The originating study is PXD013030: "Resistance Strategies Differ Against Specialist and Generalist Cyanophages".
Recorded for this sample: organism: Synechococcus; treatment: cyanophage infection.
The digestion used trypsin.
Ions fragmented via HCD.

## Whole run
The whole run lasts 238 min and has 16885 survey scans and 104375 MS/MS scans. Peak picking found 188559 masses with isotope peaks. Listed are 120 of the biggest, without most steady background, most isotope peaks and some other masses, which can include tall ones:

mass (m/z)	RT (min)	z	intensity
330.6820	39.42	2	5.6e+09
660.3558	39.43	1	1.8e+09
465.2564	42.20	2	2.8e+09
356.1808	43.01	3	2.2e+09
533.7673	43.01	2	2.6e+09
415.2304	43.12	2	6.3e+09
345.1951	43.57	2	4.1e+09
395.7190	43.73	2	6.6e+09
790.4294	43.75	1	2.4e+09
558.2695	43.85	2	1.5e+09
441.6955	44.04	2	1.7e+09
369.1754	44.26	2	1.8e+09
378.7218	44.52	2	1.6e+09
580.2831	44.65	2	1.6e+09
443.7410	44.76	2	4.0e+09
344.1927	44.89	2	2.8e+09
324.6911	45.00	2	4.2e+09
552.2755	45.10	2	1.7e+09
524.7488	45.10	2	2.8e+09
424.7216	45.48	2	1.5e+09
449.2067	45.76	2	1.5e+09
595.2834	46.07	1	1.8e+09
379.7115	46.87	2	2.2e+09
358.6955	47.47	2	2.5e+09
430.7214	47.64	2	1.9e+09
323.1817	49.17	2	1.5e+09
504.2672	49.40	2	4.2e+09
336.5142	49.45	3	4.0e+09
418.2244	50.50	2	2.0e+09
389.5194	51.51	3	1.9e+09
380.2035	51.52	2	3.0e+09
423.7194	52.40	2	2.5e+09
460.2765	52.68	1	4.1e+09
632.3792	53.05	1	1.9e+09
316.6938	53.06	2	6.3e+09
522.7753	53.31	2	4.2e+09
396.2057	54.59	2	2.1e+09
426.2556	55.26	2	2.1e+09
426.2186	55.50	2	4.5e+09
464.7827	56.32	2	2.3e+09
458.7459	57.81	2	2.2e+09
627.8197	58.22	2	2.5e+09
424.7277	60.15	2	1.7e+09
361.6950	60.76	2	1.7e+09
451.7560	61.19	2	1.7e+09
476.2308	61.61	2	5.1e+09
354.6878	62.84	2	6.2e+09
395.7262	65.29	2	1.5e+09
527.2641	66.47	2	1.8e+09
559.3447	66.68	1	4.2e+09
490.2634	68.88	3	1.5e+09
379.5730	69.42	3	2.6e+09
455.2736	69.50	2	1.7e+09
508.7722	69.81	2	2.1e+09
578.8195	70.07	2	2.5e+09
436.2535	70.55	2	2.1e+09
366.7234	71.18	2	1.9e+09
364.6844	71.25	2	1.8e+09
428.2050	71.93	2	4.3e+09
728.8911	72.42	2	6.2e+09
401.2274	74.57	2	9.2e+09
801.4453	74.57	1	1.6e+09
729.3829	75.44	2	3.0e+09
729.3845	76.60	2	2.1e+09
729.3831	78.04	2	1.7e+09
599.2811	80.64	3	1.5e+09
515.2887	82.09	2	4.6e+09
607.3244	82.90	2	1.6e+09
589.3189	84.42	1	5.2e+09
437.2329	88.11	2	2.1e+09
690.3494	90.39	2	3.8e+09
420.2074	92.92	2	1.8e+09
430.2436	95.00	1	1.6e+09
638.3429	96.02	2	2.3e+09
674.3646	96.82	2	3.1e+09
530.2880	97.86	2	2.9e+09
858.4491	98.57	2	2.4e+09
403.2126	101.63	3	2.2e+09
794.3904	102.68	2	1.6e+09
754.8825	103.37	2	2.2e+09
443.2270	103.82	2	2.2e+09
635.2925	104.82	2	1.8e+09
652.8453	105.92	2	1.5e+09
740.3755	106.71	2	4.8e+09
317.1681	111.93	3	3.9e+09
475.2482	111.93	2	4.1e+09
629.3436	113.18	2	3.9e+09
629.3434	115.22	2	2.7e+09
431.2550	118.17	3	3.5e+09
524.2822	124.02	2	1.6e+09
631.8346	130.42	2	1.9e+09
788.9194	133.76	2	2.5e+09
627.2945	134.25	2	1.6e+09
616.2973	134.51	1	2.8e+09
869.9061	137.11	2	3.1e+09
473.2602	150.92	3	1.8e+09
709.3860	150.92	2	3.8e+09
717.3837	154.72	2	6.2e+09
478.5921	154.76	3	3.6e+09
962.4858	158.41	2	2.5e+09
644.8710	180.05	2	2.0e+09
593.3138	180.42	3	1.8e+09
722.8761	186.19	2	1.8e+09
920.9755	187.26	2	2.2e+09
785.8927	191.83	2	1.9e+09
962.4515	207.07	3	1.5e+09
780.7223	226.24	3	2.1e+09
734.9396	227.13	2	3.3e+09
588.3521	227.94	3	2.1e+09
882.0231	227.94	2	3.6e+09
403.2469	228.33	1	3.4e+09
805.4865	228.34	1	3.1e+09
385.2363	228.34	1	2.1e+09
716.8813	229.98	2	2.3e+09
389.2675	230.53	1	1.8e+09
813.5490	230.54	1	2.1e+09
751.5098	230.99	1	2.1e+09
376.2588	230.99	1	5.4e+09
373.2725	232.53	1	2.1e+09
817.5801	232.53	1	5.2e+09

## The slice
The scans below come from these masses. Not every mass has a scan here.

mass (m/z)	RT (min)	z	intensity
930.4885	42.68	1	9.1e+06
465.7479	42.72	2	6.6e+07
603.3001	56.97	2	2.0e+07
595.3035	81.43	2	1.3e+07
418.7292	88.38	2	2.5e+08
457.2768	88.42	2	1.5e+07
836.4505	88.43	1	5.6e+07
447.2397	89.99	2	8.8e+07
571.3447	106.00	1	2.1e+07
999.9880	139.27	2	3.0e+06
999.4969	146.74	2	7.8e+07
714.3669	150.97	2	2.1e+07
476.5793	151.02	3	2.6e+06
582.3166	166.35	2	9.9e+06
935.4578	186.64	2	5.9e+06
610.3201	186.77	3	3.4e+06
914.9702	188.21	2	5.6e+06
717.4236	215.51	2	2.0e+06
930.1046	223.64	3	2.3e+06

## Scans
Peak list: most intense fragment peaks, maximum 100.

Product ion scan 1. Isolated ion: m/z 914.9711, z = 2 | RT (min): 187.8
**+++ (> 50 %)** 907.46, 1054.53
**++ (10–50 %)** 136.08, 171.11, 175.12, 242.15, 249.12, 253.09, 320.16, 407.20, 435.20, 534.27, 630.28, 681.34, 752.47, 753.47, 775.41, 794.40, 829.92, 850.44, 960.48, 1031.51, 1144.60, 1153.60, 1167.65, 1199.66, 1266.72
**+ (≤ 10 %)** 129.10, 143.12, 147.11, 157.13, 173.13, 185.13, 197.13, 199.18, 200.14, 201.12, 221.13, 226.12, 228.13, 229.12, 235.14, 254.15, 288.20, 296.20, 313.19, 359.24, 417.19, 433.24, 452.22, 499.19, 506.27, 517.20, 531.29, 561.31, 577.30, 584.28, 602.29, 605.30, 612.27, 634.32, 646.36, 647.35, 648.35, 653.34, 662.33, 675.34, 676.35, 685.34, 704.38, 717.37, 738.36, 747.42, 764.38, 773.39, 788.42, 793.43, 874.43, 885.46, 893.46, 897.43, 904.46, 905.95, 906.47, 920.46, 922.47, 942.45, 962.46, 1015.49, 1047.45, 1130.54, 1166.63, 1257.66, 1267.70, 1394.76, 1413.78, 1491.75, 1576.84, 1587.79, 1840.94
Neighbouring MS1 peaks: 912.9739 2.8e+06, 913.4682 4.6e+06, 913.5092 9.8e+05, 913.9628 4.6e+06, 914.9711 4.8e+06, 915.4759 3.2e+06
Peaks accounted for: {"y1": 175.12, "y5": 577.30, "y11": 1199.66, "y13": 1413.78, "y14": 1576.84, "b2": 253.09, "b4": 517.20, "b5": 630.28, "b10": 1153.60, "b4-H2O": 499.19, "b5-H2O": 612.27, "b12-H2O²⁺": 675.34, "precursor-NH3²⁺": 906.47, "Y immonium": 136.08}
Peptide candidates: {"HDYTIPELALVDVSTR": "fairly confident, 90%"}

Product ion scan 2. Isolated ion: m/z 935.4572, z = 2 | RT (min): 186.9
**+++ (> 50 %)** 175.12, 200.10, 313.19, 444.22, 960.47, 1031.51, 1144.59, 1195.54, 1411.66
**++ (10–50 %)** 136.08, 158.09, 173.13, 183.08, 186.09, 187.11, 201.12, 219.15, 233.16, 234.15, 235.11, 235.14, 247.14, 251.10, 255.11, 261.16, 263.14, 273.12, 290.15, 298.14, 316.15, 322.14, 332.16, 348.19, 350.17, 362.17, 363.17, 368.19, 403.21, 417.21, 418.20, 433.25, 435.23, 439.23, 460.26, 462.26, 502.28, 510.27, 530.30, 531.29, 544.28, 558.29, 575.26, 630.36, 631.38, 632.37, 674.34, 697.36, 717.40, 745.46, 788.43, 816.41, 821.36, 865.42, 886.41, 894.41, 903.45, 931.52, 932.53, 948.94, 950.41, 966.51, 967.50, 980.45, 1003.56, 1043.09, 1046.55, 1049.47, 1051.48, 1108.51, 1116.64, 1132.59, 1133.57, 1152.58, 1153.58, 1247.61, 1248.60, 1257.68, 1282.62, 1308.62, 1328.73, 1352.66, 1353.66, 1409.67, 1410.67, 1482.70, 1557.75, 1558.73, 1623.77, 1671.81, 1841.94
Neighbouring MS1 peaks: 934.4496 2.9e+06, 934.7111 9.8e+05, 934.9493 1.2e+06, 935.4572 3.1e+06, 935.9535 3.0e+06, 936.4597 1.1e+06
Peaks accounted for: {"y1": 175.12, "y3": 403.21, "y4": 502.28, "y7": 865.42, "y8": 980.45, "y9": 1051.48, "y10": 1108.51, "y11": 1195.54, "y12": 1308.62, "y13": 1409.67, "y15": 1623.77, "b2": 247.14, "b3": 362.17, "y1-NH3": 158.09, "b5-H2O": 544.28, "a2": 219.15, "int DVT-H2O": 298.14, "int DVT": 316.15, "y13 isotope": 1410.67}
Peptide candidates: {"FVDVTISGADFTDVPMR": "confident, 99%"}

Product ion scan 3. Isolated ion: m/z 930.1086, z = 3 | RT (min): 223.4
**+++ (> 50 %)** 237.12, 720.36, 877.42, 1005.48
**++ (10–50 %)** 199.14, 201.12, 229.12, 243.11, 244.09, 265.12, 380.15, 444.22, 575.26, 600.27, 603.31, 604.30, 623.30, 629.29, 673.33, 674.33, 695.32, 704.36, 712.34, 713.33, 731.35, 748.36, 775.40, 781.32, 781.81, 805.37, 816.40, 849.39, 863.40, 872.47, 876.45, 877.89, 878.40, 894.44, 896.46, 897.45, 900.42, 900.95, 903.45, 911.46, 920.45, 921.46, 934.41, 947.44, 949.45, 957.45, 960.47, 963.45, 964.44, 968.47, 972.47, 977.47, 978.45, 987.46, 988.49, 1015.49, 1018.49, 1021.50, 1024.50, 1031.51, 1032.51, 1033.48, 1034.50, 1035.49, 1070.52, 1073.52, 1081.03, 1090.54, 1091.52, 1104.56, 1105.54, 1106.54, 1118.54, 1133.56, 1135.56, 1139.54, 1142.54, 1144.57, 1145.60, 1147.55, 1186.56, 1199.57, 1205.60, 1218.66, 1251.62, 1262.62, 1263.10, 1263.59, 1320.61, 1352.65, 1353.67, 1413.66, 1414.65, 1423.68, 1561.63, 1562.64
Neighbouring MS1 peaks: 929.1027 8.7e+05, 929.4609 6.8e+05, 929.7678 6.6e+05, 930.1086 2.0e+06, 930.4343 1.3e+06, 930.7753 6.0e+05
Peaks accounted for: {"y5": 623.30, "y6": 720.36, "y7": 849.39, "y8": 978.45, "y9": 1091.52, "y11": 1320.61, "y18²⁺": 1024.50, "y19²⁺": 1081.03, "y22²⁺": 1262.62, "b2": 265.12, "b3": 380.15, "b9": 968.47, "b10": 1105.54, "y9-H2O": 1073.52, "y17-NH3²⁺": 987.46, "y18-H2O²⁺": 1015.49, "a2": 237.12, "b10 isotope": 1106.54}
Peptide candidates: {"TYDTFIGGLHSLYNDLEEPPESYK": "fairly confident, 95%"}

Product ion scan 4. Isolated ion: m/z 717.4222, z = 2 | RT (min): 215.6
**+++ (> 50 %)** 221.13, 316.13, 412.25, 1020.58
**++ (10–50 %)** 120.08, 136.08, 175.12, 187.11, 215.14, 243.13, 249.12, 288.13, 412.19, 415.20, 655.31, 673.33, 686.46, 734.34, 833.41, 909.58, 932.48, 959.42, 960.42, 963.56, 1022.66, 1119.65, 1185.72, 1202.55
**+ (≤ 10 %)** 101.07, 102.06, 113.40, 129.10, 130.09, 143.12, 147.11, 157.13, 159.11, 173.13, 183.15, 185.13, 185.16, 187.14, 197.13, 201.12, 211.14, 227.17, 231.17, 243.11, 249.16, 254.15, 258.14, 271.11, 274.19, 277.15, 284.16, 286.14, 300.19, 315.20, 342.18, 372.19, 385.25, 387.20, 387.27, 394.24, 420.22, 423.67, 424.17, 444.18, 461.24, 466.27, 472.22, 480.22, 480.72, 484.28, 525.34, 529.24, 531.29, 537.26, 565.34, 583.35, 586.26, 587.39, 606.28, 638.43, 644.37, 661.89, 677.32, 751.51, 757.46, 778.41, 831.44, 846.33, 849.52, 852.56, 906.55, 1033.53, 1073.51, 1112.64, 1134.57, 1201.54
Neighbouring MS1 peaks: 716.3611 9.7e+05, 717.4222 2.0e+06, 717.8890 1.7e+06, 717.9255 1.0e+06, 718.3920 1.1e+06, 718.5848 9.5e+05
Peaks accounted for: {"y1": 147.11, "y3": 315.20, "y4": 412.25, "y5": 525.34, "y6": 638.43, "y7": 751.51, "y8": 852.56, "y9": 909.58, "y10": 1022.66, "y11": 1185.72, "b2": 249.12, "b3": 412.19, "b10": 1119.65, "y1-H2O": 129.10, "y1-NH3": 130.09, "y2-NH3": 201.12, "y4-H2O": 394.24, "b7-H2O": 778.41, "a2": 221.13, "int LGTL": 385.25, "F immonium": 120.08, "Y immonium": 136.08}
Peptide candidates: {"TFYLGTLLLPPAK": "confident, 99%"}

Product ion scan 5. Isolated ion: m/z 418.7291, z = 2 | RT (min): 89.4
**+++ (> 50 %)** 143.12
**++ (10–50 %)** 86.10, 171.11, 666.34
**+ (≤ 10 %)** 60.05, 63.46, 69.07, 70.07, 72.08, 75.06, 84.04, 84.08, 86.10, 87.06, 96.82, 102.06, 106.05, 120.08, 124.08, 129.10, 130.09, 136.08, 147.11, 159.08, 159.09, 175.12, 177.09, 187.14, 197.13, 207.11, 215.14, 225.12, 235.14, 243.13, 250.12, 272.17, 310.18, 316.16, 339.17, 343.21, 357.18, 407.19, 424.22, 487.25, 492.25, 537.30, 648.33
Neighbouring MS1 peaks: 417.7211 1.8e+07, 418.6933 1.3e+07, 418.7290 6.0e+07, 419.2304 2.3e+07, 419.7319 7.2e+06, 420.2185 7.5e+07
Peaks accounted for: {"y1": 147.11, "y2": 310.18, "y3": 424.22, "y4": 537.30, "y5": 666.34, "b2": 171.11, "y1-H2O": 129.10, "y1-NH3": 130.09, "y3-NH3": 407.19, "y5-H2O": 648.33, "a2": 143.12, "int IE-CO": 215.14, "int IE-H2O": 225.12, "int IE": 243.13, "int ELN-H2O": 339.17, "int ELN": 357.18, "E-H2O immonium": 84.04, "K-NH3 immonium": 84.08, "L/I immonium": 86.10, "N immonium": 87.06, "E immonium": 102.06, "Y immonium": 136.08}
Peptide candidates: {"GIELNYK": "confident, 99%"}

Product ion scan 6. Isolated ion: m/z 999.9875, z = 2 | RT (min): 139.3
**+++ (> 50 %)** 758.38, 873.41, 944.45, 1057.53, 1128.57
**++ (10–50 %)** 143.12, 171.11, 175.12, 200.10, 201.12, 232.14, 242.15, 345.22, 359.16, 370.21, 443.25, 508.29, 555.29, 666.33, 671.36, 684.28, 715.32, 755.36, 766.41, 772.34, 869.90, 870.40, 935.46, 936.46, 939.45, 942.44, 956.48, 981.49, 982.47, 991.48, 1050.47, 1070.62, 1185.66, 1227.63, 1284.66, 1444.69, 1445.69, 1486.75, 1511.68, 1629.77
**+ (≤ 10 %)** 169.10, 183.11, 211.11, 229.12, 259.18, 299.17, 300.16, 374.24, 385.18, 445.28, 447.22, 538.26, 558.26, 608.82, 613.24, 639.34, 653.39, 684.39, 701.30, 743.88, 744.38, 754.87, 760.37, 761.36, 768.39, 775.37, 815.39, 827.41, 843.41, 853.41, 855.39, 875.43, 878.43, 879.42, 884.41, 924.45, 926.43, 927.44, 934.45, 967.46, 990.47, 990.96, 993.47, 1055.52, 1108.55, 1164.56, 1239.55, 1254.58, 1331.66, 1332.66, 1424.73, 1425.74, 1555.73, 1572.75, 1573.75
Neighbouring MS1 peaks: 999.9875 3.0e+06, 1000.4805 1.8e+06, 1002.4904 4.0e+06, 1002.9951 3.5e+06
Peaks accounted for: {"y1": 175.12, "y2": 232.14, "y3": 345.22, "y4": 508.29, "y5": 671.36, "y6": 758.38, "y7": 873.41, "y8": 944.45, "y9": 1057.53, "y10": 1128.57, "y11": 1227.63, "y12": 1284.66, "y13": 1444.69, "y14": 1572.75, "y15": 1629.77, "y15²⁺": 815.39, "y16²⁺": 879.42, "b2": 171.11, "b3": 242.15, "b4": 370.21, "b6": 555.29, "b7": 715.32, "b8": 772.34, "b10": 942.44, "b11": 1055.52, "y7-H2O": 855.39, "y8-H2O": 926.43, "y14-NH3": 1555.73, "y16-H2O²⁺": 870.40, "b6-NH3": 538.26, "b12-H2O": 1108.55, "a2": 143.12, "precursor-NH3²⁺": 991.48, "int AQ": 200.10, "int VAQ": 299.17, "int AQGQ": 385.18, "y13 isotope": 1445.69, "y14 isotope": 1573.75}
Peptide candidates: {"AVAQGQC(+57.02)GVALAN(+0.98)SYYLGR": "confident, 99%"}

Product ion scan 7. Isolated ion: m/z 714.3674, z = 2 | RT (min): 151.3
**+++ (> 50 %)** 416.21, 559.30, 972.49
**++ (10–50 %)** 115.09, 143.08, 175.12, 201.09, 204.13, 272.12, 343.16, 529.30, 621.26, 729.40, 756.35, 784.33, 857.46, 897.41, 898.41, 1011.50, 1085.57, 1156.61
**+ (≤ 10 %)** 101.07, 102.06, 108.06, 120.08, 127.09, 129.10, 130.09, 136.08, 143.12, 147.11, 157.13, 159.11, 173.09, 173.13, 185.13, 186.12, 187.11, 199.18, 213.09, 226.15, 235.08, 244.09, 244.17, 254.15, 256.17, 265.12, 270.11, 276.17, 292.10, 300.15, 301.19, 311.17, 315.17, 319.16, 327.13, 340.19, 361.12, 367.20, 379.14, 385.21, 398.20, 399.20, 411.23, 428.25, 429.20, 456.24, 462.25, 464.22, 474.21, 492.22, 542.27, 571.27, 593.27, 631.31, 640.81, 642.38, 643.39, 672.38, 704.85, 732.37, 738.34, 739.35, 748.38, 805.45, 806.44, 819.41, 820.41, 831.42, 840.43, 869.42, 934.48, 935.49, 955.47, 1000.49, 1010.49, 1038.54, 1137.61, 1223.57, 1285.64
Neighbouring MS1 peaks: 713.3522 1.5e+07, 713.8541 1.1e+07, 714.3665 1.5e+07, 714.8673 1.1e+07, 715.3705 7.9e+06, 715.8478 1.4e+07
Peaks accounted for: {"y1": 175.12, "y2": 276.17, "y3": 462.25, "y4": 559.30, "y5": 672.38, "y6": 729.40, "y7": 857.46, "y8": 972.49, "y9": 1085.57, "y10": 1156.61, "b2": 143.08, "b3": 272.12, "b4": 343.16, "b5": 456.24, "b6": 571.27, "b8": 756.35, "y4-NH3": 542.27, "y7-NH3": 840.43, "y8-NH3": 955.47, "b8-H2O": 738.34, "a2": 115.09, "a4": 315.17, "int AL-CO": 157.13, "int AE-CO": 173.09, "int AL": 185.13, "int AE": 201.09, "int DQ": 244.09, "int ALD": 300.15, "int AEAL": 385.21, "Q immonium": 101.07, "E immonium": 102.06}
Peptide candidates: {"AAEALDQGLPWTR": "confident, 99%"}

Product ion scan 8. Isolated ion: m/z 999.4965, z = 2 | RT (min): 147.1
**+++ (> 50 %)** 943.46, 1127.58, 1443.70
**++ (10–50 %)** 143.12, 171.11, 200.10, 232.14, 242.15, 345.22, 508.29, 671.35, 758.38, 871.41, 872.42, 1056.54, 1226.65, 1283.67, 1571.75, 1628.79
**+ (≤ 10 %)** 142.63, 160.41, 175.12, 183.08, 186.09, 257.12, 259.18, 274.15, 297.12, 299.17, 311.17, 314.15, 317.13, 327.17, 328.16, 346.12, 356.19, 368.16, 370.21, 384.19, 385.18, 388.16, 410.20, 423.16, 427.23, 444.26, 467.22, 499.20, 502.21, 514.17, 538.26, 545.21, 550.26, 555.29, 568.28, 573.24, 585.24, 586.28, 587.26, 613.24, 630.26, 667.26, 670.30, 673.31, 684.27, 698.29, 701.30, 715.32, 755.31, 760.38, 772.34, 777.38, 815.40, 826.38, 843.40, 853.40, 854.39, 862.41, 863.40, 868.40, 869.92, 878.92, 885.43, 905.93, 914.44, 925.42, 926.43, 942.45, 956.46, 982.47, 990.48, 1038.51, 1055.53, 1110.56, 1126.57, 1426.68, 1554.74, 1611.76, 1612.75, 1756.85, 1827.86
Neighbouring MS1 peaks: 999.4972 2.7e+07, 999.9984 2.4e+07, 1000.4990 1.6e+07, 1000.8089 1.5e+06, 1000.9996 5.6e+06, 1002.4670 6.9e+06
Against scan 6, this peptide measures about 0.98 Da lighter. Recurring here: that scan's b10, b11, y1, y2, y3, y4, y5 and y6. Shifted by that mass: scan 6's y7 to 872.42, y8 to 943.46, y9 to 1056.54, y10 to 1127.58, y11 to 1226.65.
Peaks accounted for: {"y1": 175.12, "y2": 232.14, "y3": 345.22, "y4": 508.29, "y5": 671.35, "y6": 758.38, "y7": 872.42, "y8": 943.46, "y9": 1056.54, "y10": 1127.58, "y11": 1226.65, "y12": 1283.67, "y13": 1443.70, "y14": 1571.75, "y15": 1628.79, "y16": 1756.85, "y16²⁺": 878.92, "y17²⁺": 914.44, "b2": 171.11, "b3": 242.15, "b4": 370.21, "b5": 427.23, "b6": 555.29, "b7": 715.32, "b8": 772.34, "b9": 871.41, "b10": 942.45, "b11": 1055.53, "b12": 1126.57, "y8-NH3": 926.43, "y10-NH3": 1110.56, "y13-NH3": 1426.68, "y14-NH3": 1554.74, "y14-H2O²⁺": 777.38, "y15-NH3": 1611.76, "y16-H2O²⁺": 869.92, "y17-NH3²⁺": 905.93, "b5-NH3": 410.20, "b6-NH3": 538.26, "b7-NH3": 698.29, "b8-NH3": 755.31, "b9-H2O": 853.40, "b9-NH3": 854.39, "b10-NH3": 925.42, "b11-NH3": 1038.51, "a2": 143.12, "precursor-H2O²⁺": 990.48, "int QG": 186.09, "int AQ": 200.10, "int AQG": 257.12, "int VAQ": 299.17, "int QGQ": 314.15, "int C(+57.02)GV": 317.13, "int GQC(+57.02)": 346.12, "int VAQG": 356.19, "int AQGQ": 385.18, "int C(+57.02)GVA": 388.16}
Peptide candidates: {"AVAQGQC(+57.02)GVALANSYYLGR": "confident, 99%"}

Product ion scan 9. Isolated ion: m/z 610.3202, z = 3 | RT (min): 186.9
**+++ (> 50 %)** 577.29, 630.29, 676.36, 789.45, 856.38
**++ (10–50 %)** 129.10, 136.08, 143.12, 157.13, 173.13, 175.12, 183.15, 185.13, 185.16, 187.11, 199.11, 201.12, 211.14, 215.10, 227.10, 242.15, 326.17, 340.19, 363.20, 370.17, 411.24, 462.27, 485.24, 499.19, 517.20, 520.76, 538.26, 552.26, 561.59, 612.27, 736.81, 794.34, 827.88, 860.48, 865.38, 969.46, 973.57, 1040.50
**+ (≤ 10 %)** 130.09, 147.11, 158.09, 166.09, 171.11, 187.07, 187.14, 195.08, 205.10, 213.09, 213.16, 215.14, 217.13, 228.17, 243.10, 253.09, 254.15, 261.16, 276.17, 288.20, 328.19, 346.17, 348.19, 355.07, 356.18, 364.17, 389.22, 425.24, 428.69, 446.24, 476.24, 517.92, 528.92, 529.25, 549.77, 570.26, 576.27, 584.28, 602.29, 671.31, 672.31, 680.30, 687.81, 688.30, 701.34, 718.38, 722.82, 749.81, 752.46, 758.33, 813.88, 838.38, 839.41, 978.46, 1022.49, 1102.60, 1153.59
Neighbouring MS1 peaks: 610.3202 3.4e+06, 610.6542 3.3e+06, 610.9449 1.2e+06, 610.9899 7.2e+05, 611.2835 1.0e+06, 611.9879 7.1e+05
Same neutral mass as scan 1, at another charge. Shared peaks include scan 1's b2, b4, b5, b10, y1 and y5.
Peaks accounted for: {"y1": 175.12, "y2": 276.17, "y3": 363.20, "y4": 462.27, "y5": 577.29, "y6": 676.36, "y7": 789.45, "y8": 860.48, "y9": 973.57, "b2": 253.09, "b4": 517.20, "b5": 630.29, "b6²⁺": 364.17, "b7": 856.38, "b7²⁺": 428.69, "b8": 969.46, "b8²⁺": 485.24, "b9": 1040.50, "b9²⁺": 520.76, "b10": 1153.59, "y1-NH3": 158.09, "y3-NH3": 346.17, "b4-H2O": 499.19, "b5-H2O": 612.27, "b7-H2O": 838.38, "b8-H2O²⁺": 476.24, "b9-H2O": 1022.49, "int LA-CO": 157.13, "int IP-CO": 183.15, "int LA": 185.13, "int LV-CO": 185.16, "int VS": 187.11, "int TI-CO": 187.14, "int PE-CO": 199.11, "int IP": 211.14, "int LV": 213.16, "int VD": 215.10, "int TI": 215.14, "int PE": 227.10, "int LVD": 328.19, "int IPE": 340.19, "Y immonium": 136.08}
Peptide candidates: {"HDYTIPELALVDVSTR": "confident, 99%"}

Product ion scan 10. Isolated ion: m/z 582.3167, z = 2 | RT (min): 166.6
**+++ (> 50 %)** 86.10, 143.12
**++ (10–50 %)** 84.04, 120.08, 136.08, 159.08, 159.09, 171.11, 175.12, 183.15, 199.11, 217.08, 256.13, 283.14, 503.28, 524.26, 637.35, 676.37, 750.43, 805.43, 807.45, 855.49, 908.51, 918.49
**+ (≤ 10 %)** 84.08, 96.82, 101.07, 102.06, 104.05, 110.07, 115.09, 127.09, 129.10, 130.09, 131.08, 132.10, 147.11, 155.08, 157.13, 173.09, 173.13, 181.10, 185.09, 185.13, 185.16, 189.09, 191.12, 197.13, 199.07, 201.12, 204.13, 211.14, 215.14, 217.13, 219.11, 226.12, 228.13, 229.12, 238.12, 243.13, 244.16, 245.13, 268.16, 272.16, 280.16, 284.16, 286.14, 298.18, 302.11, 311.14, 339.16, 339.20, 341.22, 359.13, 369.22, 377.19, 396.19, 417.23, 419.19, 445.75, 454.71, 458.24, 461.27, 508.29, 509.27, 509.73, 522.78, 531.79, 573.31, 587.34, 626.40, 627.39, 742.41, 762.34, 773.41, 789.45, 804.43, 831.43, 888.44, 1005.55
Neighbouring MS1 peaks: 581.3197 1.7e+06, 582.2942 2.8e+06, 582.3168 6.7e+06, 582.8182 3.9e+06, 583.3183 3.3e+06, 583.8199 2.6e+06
Peaks accounted for: none made
Peptide candidates: no reliable match

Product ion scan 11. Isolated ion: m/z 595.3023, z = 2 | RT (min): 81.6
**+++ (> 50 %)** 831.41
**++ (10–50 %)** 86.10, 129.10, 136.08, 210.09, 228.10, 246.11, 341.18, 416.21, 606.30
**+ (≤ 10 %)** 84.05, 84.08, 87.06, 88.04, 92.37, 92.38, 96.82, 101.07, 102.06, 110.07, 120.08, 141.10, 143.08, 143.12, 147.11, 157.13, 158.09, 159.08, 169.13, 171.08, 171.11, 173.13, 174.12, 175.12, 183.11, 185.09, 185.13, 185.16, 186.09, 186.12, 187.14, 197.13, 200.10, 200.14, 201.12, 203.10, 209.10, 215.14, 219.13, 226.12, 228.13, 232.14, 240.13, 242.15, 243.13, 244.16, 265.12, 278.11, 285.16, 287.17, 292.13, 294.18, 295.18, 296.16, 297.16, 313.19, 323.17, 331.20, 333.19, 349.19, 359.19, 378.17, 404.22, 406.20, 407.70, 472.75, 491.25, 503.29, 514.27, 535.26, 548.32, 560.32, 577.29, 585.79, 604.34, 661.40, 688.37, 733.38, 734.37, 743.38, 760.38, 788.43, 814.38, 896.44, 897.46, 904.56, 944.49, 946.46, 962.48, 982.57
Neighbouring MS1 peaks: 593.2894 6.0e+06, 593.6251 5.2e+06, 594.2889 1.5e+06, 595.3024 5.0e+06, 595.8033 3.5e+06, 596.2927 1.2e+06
Peaks accounted for: {"y1": 175.12, "y2": 232.14, "y3": 333.19, "y4": 404.22, "y5": 535.26, "y6": 606.30, "y8": 831.41, "y8²⁺": 416.21, "y9": 944.49, "y9²⁺": 472.75, "b3": 246.11, "b4": 359.19, "y1-NH3": 158.09, "y8-NH3": 814.38, "y8-NH3²⁺": 407.70, "y10-H2O²⁺": 514.27, "b3-H2O": 228.10, "b4-H2O": 341.18, "a4": 331.20, "int TG": 159.08, "int TL-CO": 187.14, "int TL-H2O": 197.13, "int QA": 200.10, "int TL": 215.14, "int PQ": 226.12, "int PQA": 297.16, "Q-NH3 immonium": 84.05, "L/I immonium": 86.10, "Q immonium": 101.07}
Peptide candidates: {"GSTLPQAMATGR": "confident, 99%"}
Probable co-eluting peptide: AGYYETSGALR/2 at m/z 594.29, with b3 292.13, y5 503.29, y6 604.34, y7 733.38, y8 896.44

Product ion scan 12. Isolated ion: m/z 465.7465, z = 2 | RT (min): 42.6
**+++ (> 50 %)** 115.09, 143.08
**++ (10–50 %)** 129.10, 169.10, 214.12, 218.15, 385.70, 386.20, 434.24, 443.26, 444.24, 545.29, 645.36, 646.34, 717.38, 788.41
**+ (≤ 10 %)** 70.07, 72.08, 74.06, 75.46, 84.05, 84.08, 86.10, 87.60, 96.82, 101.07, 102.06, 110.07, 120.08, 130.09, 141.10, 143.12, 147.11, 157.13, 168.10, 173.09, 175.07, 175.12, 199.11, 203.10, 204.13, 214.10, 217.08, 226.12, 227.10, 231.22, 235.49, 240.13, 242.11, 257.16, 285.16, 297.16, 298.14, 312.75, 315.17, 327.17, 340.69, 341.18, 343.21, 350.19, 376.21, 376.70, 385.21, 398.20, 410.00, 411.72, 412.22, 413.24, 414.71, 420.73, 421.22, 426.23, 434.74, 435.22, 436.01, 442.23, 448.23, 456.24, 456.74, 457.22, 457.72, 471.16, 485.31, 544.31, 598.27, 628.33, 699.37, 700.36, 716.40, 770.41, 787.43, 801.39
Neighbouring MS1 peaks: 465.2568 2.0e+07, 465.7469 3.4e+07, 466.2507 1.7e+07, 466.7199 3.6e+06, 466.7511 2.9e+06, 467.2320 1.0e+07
Peaks accounted for: {"y1": 147.11, "y2": 218.15, "y4": 444.24, "y5": 545.29, "y6": 646.34, "y7": 717.38, "y8": 788.41, "b2": 143.08, "b3": 214.12, "b4": 285.16, "y1-H2O": 129.10, "y1-NH3": 130.09, "y4-H2O": 426.23, "y6-H2O": 628.33, "y7-H2O": 699.37, "y7-H2O²⁺": 350.19, "y8-H2O": 770.41, "y8-H2O²⁺": 385.70, "y9-H2O²⁺": 421.22, "a2": 115.09, "a4": 257.16, "precursor-H2O²⁺": 456.74, "int AT": 173.09, "int TP": 199.11, "int TT": 203.10, "int PQ(+0.98)": 227.10, "int PQ(+0.98)A": 298.14, "int AAAT": 315.17, "P immonium": 70.07, "T immonium": 74.06, "K-NH3 immonium": 84.08}
Peptide candidates: {"AAAATTPQ(+0.98)AK": "fairly confident, 95%"}

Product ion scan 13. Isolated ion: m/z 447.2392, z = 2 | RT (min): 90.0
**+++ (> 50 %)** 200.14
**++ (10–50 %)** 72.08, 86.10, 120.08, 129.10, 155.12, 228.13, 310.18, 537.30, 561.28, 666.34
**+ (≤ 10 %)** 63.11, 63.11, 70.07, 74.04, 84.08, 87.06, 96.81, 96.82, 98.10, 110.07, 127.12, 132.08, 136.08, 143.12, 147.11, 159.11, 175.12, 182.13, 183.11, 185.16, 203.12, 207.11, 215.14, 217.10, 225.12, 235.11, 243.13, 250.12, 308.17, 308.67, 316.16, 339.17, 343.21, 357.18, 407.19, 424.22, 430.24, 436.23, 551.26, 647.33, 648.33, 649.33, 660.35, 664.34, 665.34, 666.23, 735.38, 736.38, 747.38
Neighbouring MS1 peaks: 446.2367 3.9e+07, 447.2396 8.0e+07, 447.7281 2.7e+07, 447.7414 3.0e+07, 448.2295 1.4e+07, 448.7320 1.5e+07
Compared with scan 5, this peptide measures about 57.02 Da heavier. Shared peaks include that scan's y1, y2, y3, y4 and y5. Shifted by that mass: scan 5's b2 to 228.13.
Peaks accounted for: {"y1": 147.11, "y2": 310.18, "y3": 424.22, "y4": 537.30, "y5": 666.34, "b2": 228.13, "b3": 357.18, "y1-H2O": 129.10, "y3-NH3": 407.19, "y5-H2O": 648.33, "b3-H2O": 339.17, "a1": 87.06, "a2": 200.14, "int IE-CO": 215.14, "int IE-H2O": 225.12, "int IE": 243.13, "K-NH3 immonium": 84.08, "L/I immonium": 86.10, "Y immonium": 136.08}
Peptide candidates: {"(+57.02)-GIELNYK": "tentative, 60%"}

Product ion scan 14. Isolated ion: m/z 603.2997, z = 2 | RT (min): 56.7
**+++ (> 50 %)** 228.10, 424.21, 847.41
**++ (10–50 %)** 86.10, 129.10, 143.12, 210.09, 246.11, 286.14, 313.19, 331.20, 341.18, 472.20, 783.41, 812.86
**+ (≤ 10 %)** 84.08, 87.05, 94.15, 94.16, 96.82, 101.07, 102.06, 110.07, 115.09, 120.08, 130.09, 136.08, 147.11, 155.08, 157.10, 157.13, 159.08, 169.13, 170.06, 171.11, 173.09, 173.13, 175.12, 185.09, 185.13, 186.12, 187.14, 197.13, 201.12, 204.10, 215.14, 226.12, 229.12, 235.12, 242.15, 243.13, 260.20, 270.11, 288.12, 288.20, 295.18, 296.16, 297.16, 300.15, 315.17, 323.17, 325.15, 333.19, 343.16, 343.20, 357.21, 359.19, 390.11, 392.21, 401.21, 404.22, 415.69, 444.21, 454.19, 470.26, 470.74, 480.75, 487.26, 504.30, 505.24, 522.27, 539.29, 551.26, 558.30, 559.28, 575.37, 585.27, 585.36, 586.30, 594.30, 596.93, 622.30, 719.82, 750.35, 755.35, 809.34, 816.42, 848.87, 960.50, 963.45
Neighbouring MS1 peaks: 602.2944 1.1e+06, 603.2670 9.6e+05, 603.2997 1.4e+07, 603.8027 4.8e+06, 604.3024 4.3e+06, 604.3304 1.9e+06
Relative to scan 11, the neutral mass is about 15.99 Da heavier. Recurring here: that scan's b3, b4, y1, y3 and y4. Moved by the same mass, divided by the ion's charge: scan 11's y5 to 551.26, y6 to 622.30, y8 to 847.41, y8²⁺ to 424.21, y9 to 960.50.
Peaks accounted for: {"y1": 175.12, "y3": 333.19, "y4": 404.22, "y5": 551.26, "y6": 622.30, "y7": 750.35, "y8": 847.41, "y8²⁺": 424.21, "y9": 960.50, "y9²⁺": 480.75, "b3": 246.11, "b4": 359.19, "y5-CH4SO": 487.26, "y6-CH4SO": 558.30, "y8-CH4SO": 783.41, "y8-CH4SO²⁺": 392.21, "y8-NH3²⁺": 415.69, "y10-H2O²⁺": 522.27, "b3-H2O": 228.10, "b4-H2O": 341.18, "a4": 331.20, "precursor-H2O²⁺": 594.30, "int AT-H2O": 155.08, "int TG": 159.08, "int AT": 173.09, "int TL-CO": 187.14, "int TL-H2O": 197.13, "int TL": 215.14, "int PQ": 226.12, "int PQA": 297.16, "L/I immonium": 86.10, "Q immonium": 101.07}
Peptide candidates: {"GSTLPQAM(+15.99)ATGR": "confident, 99%"}

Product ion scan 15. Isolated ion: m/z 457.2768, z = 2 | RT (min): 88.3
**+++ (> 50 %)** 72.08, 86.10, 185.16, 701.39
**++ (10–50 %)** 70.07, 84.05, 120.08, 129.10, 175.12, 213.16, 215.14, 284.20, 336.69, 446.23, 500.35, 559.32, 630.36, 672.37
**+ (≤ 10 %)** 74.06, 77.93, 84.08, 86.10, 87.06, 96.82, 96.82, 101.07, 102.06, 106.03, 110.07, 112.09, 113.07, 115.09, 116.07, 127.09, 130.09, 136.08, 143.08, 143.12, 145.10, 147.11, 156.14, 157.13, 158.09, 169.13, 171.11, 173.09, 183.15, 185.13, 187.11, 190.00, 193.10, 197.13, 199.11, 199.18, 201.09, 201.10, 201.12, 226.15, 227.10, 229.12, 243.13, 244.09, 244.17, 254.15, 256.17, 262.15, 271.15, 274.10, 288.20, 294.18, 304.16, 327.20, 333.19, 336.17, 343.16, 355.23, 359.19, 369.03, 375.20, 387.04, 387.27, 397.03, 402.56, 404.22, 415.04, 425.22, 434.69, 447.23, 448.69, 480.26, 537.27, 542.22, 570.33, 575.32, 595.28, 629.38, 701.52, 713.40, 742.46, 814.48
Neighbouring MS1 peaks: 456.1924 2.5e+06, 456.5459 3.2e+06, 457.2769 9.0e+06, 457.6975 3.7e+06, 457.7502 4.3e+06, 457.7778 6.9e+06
Peaks accounted for: {"y1": 175.12, "y2": 304.16, "y3": 375.20, "y5": 559.32, "y6": 630.36, "y7": 701.39, "y8": 814.48, "b2": 213.16, "b3": 284.20, "b4": 355.23, "y1-NH3": 158.09, "a2": 185.16, "int AA-CO": 115.09, "int AA": 143.08, "int LA-CO": 157.13, "int AE-CO": 173.09, "int LA": 185.13, "int AE": 201.09, "int LAA": 256.17, "int AALA": 327.20, "V immonium": 72.08, "E-H2O immonium": 84.05, "L/I immonium": 86.10, "E immonium": 102.06, "R-NH3 immonium": 112.09}
Peptide candidates: {"VLAALAAER": "confident, 99%"}

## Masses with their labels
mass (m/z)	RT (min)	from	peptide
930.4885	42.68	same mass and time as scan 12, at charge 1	AAAATTPQ(+0.98)AK
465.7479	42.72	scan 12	AAAATTPQ(+0.98)AK
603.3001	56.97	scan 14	GSTLPQAM(+15.99)ATGR
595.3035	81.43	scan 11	GSTLPQAMATGR
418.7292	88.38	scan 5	GIELNYK
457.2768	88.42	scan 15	VLAALAAER
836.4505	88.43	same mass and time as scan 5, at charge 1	GIELNYK
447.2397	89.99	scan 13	(+57.02)-GIELNYK (uncertain)
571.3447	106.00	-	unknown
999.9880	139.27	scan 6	AVAQGQC(+57.02)GVALAN(+0.98)SYYLGR
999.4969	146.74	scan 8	AVAQGQC(+57.02)GVALANSYYLGR
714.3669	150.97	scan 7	AAEALDQGLPWTR
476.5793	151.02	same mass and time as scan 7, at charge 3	AAEALDQGLPWTR
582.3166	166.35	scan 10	unknown
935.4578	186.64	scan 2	FVDVTISGADFTDVPMR
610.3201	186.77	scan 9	HDYTIPELALVDVSTR
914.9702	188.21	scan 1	HDYTIPELALVDVSTR
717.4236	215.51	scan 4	TFYLGTLLLPPAK
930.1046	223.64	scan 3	TYDTFIGGLHSLYNDLEEPPESYK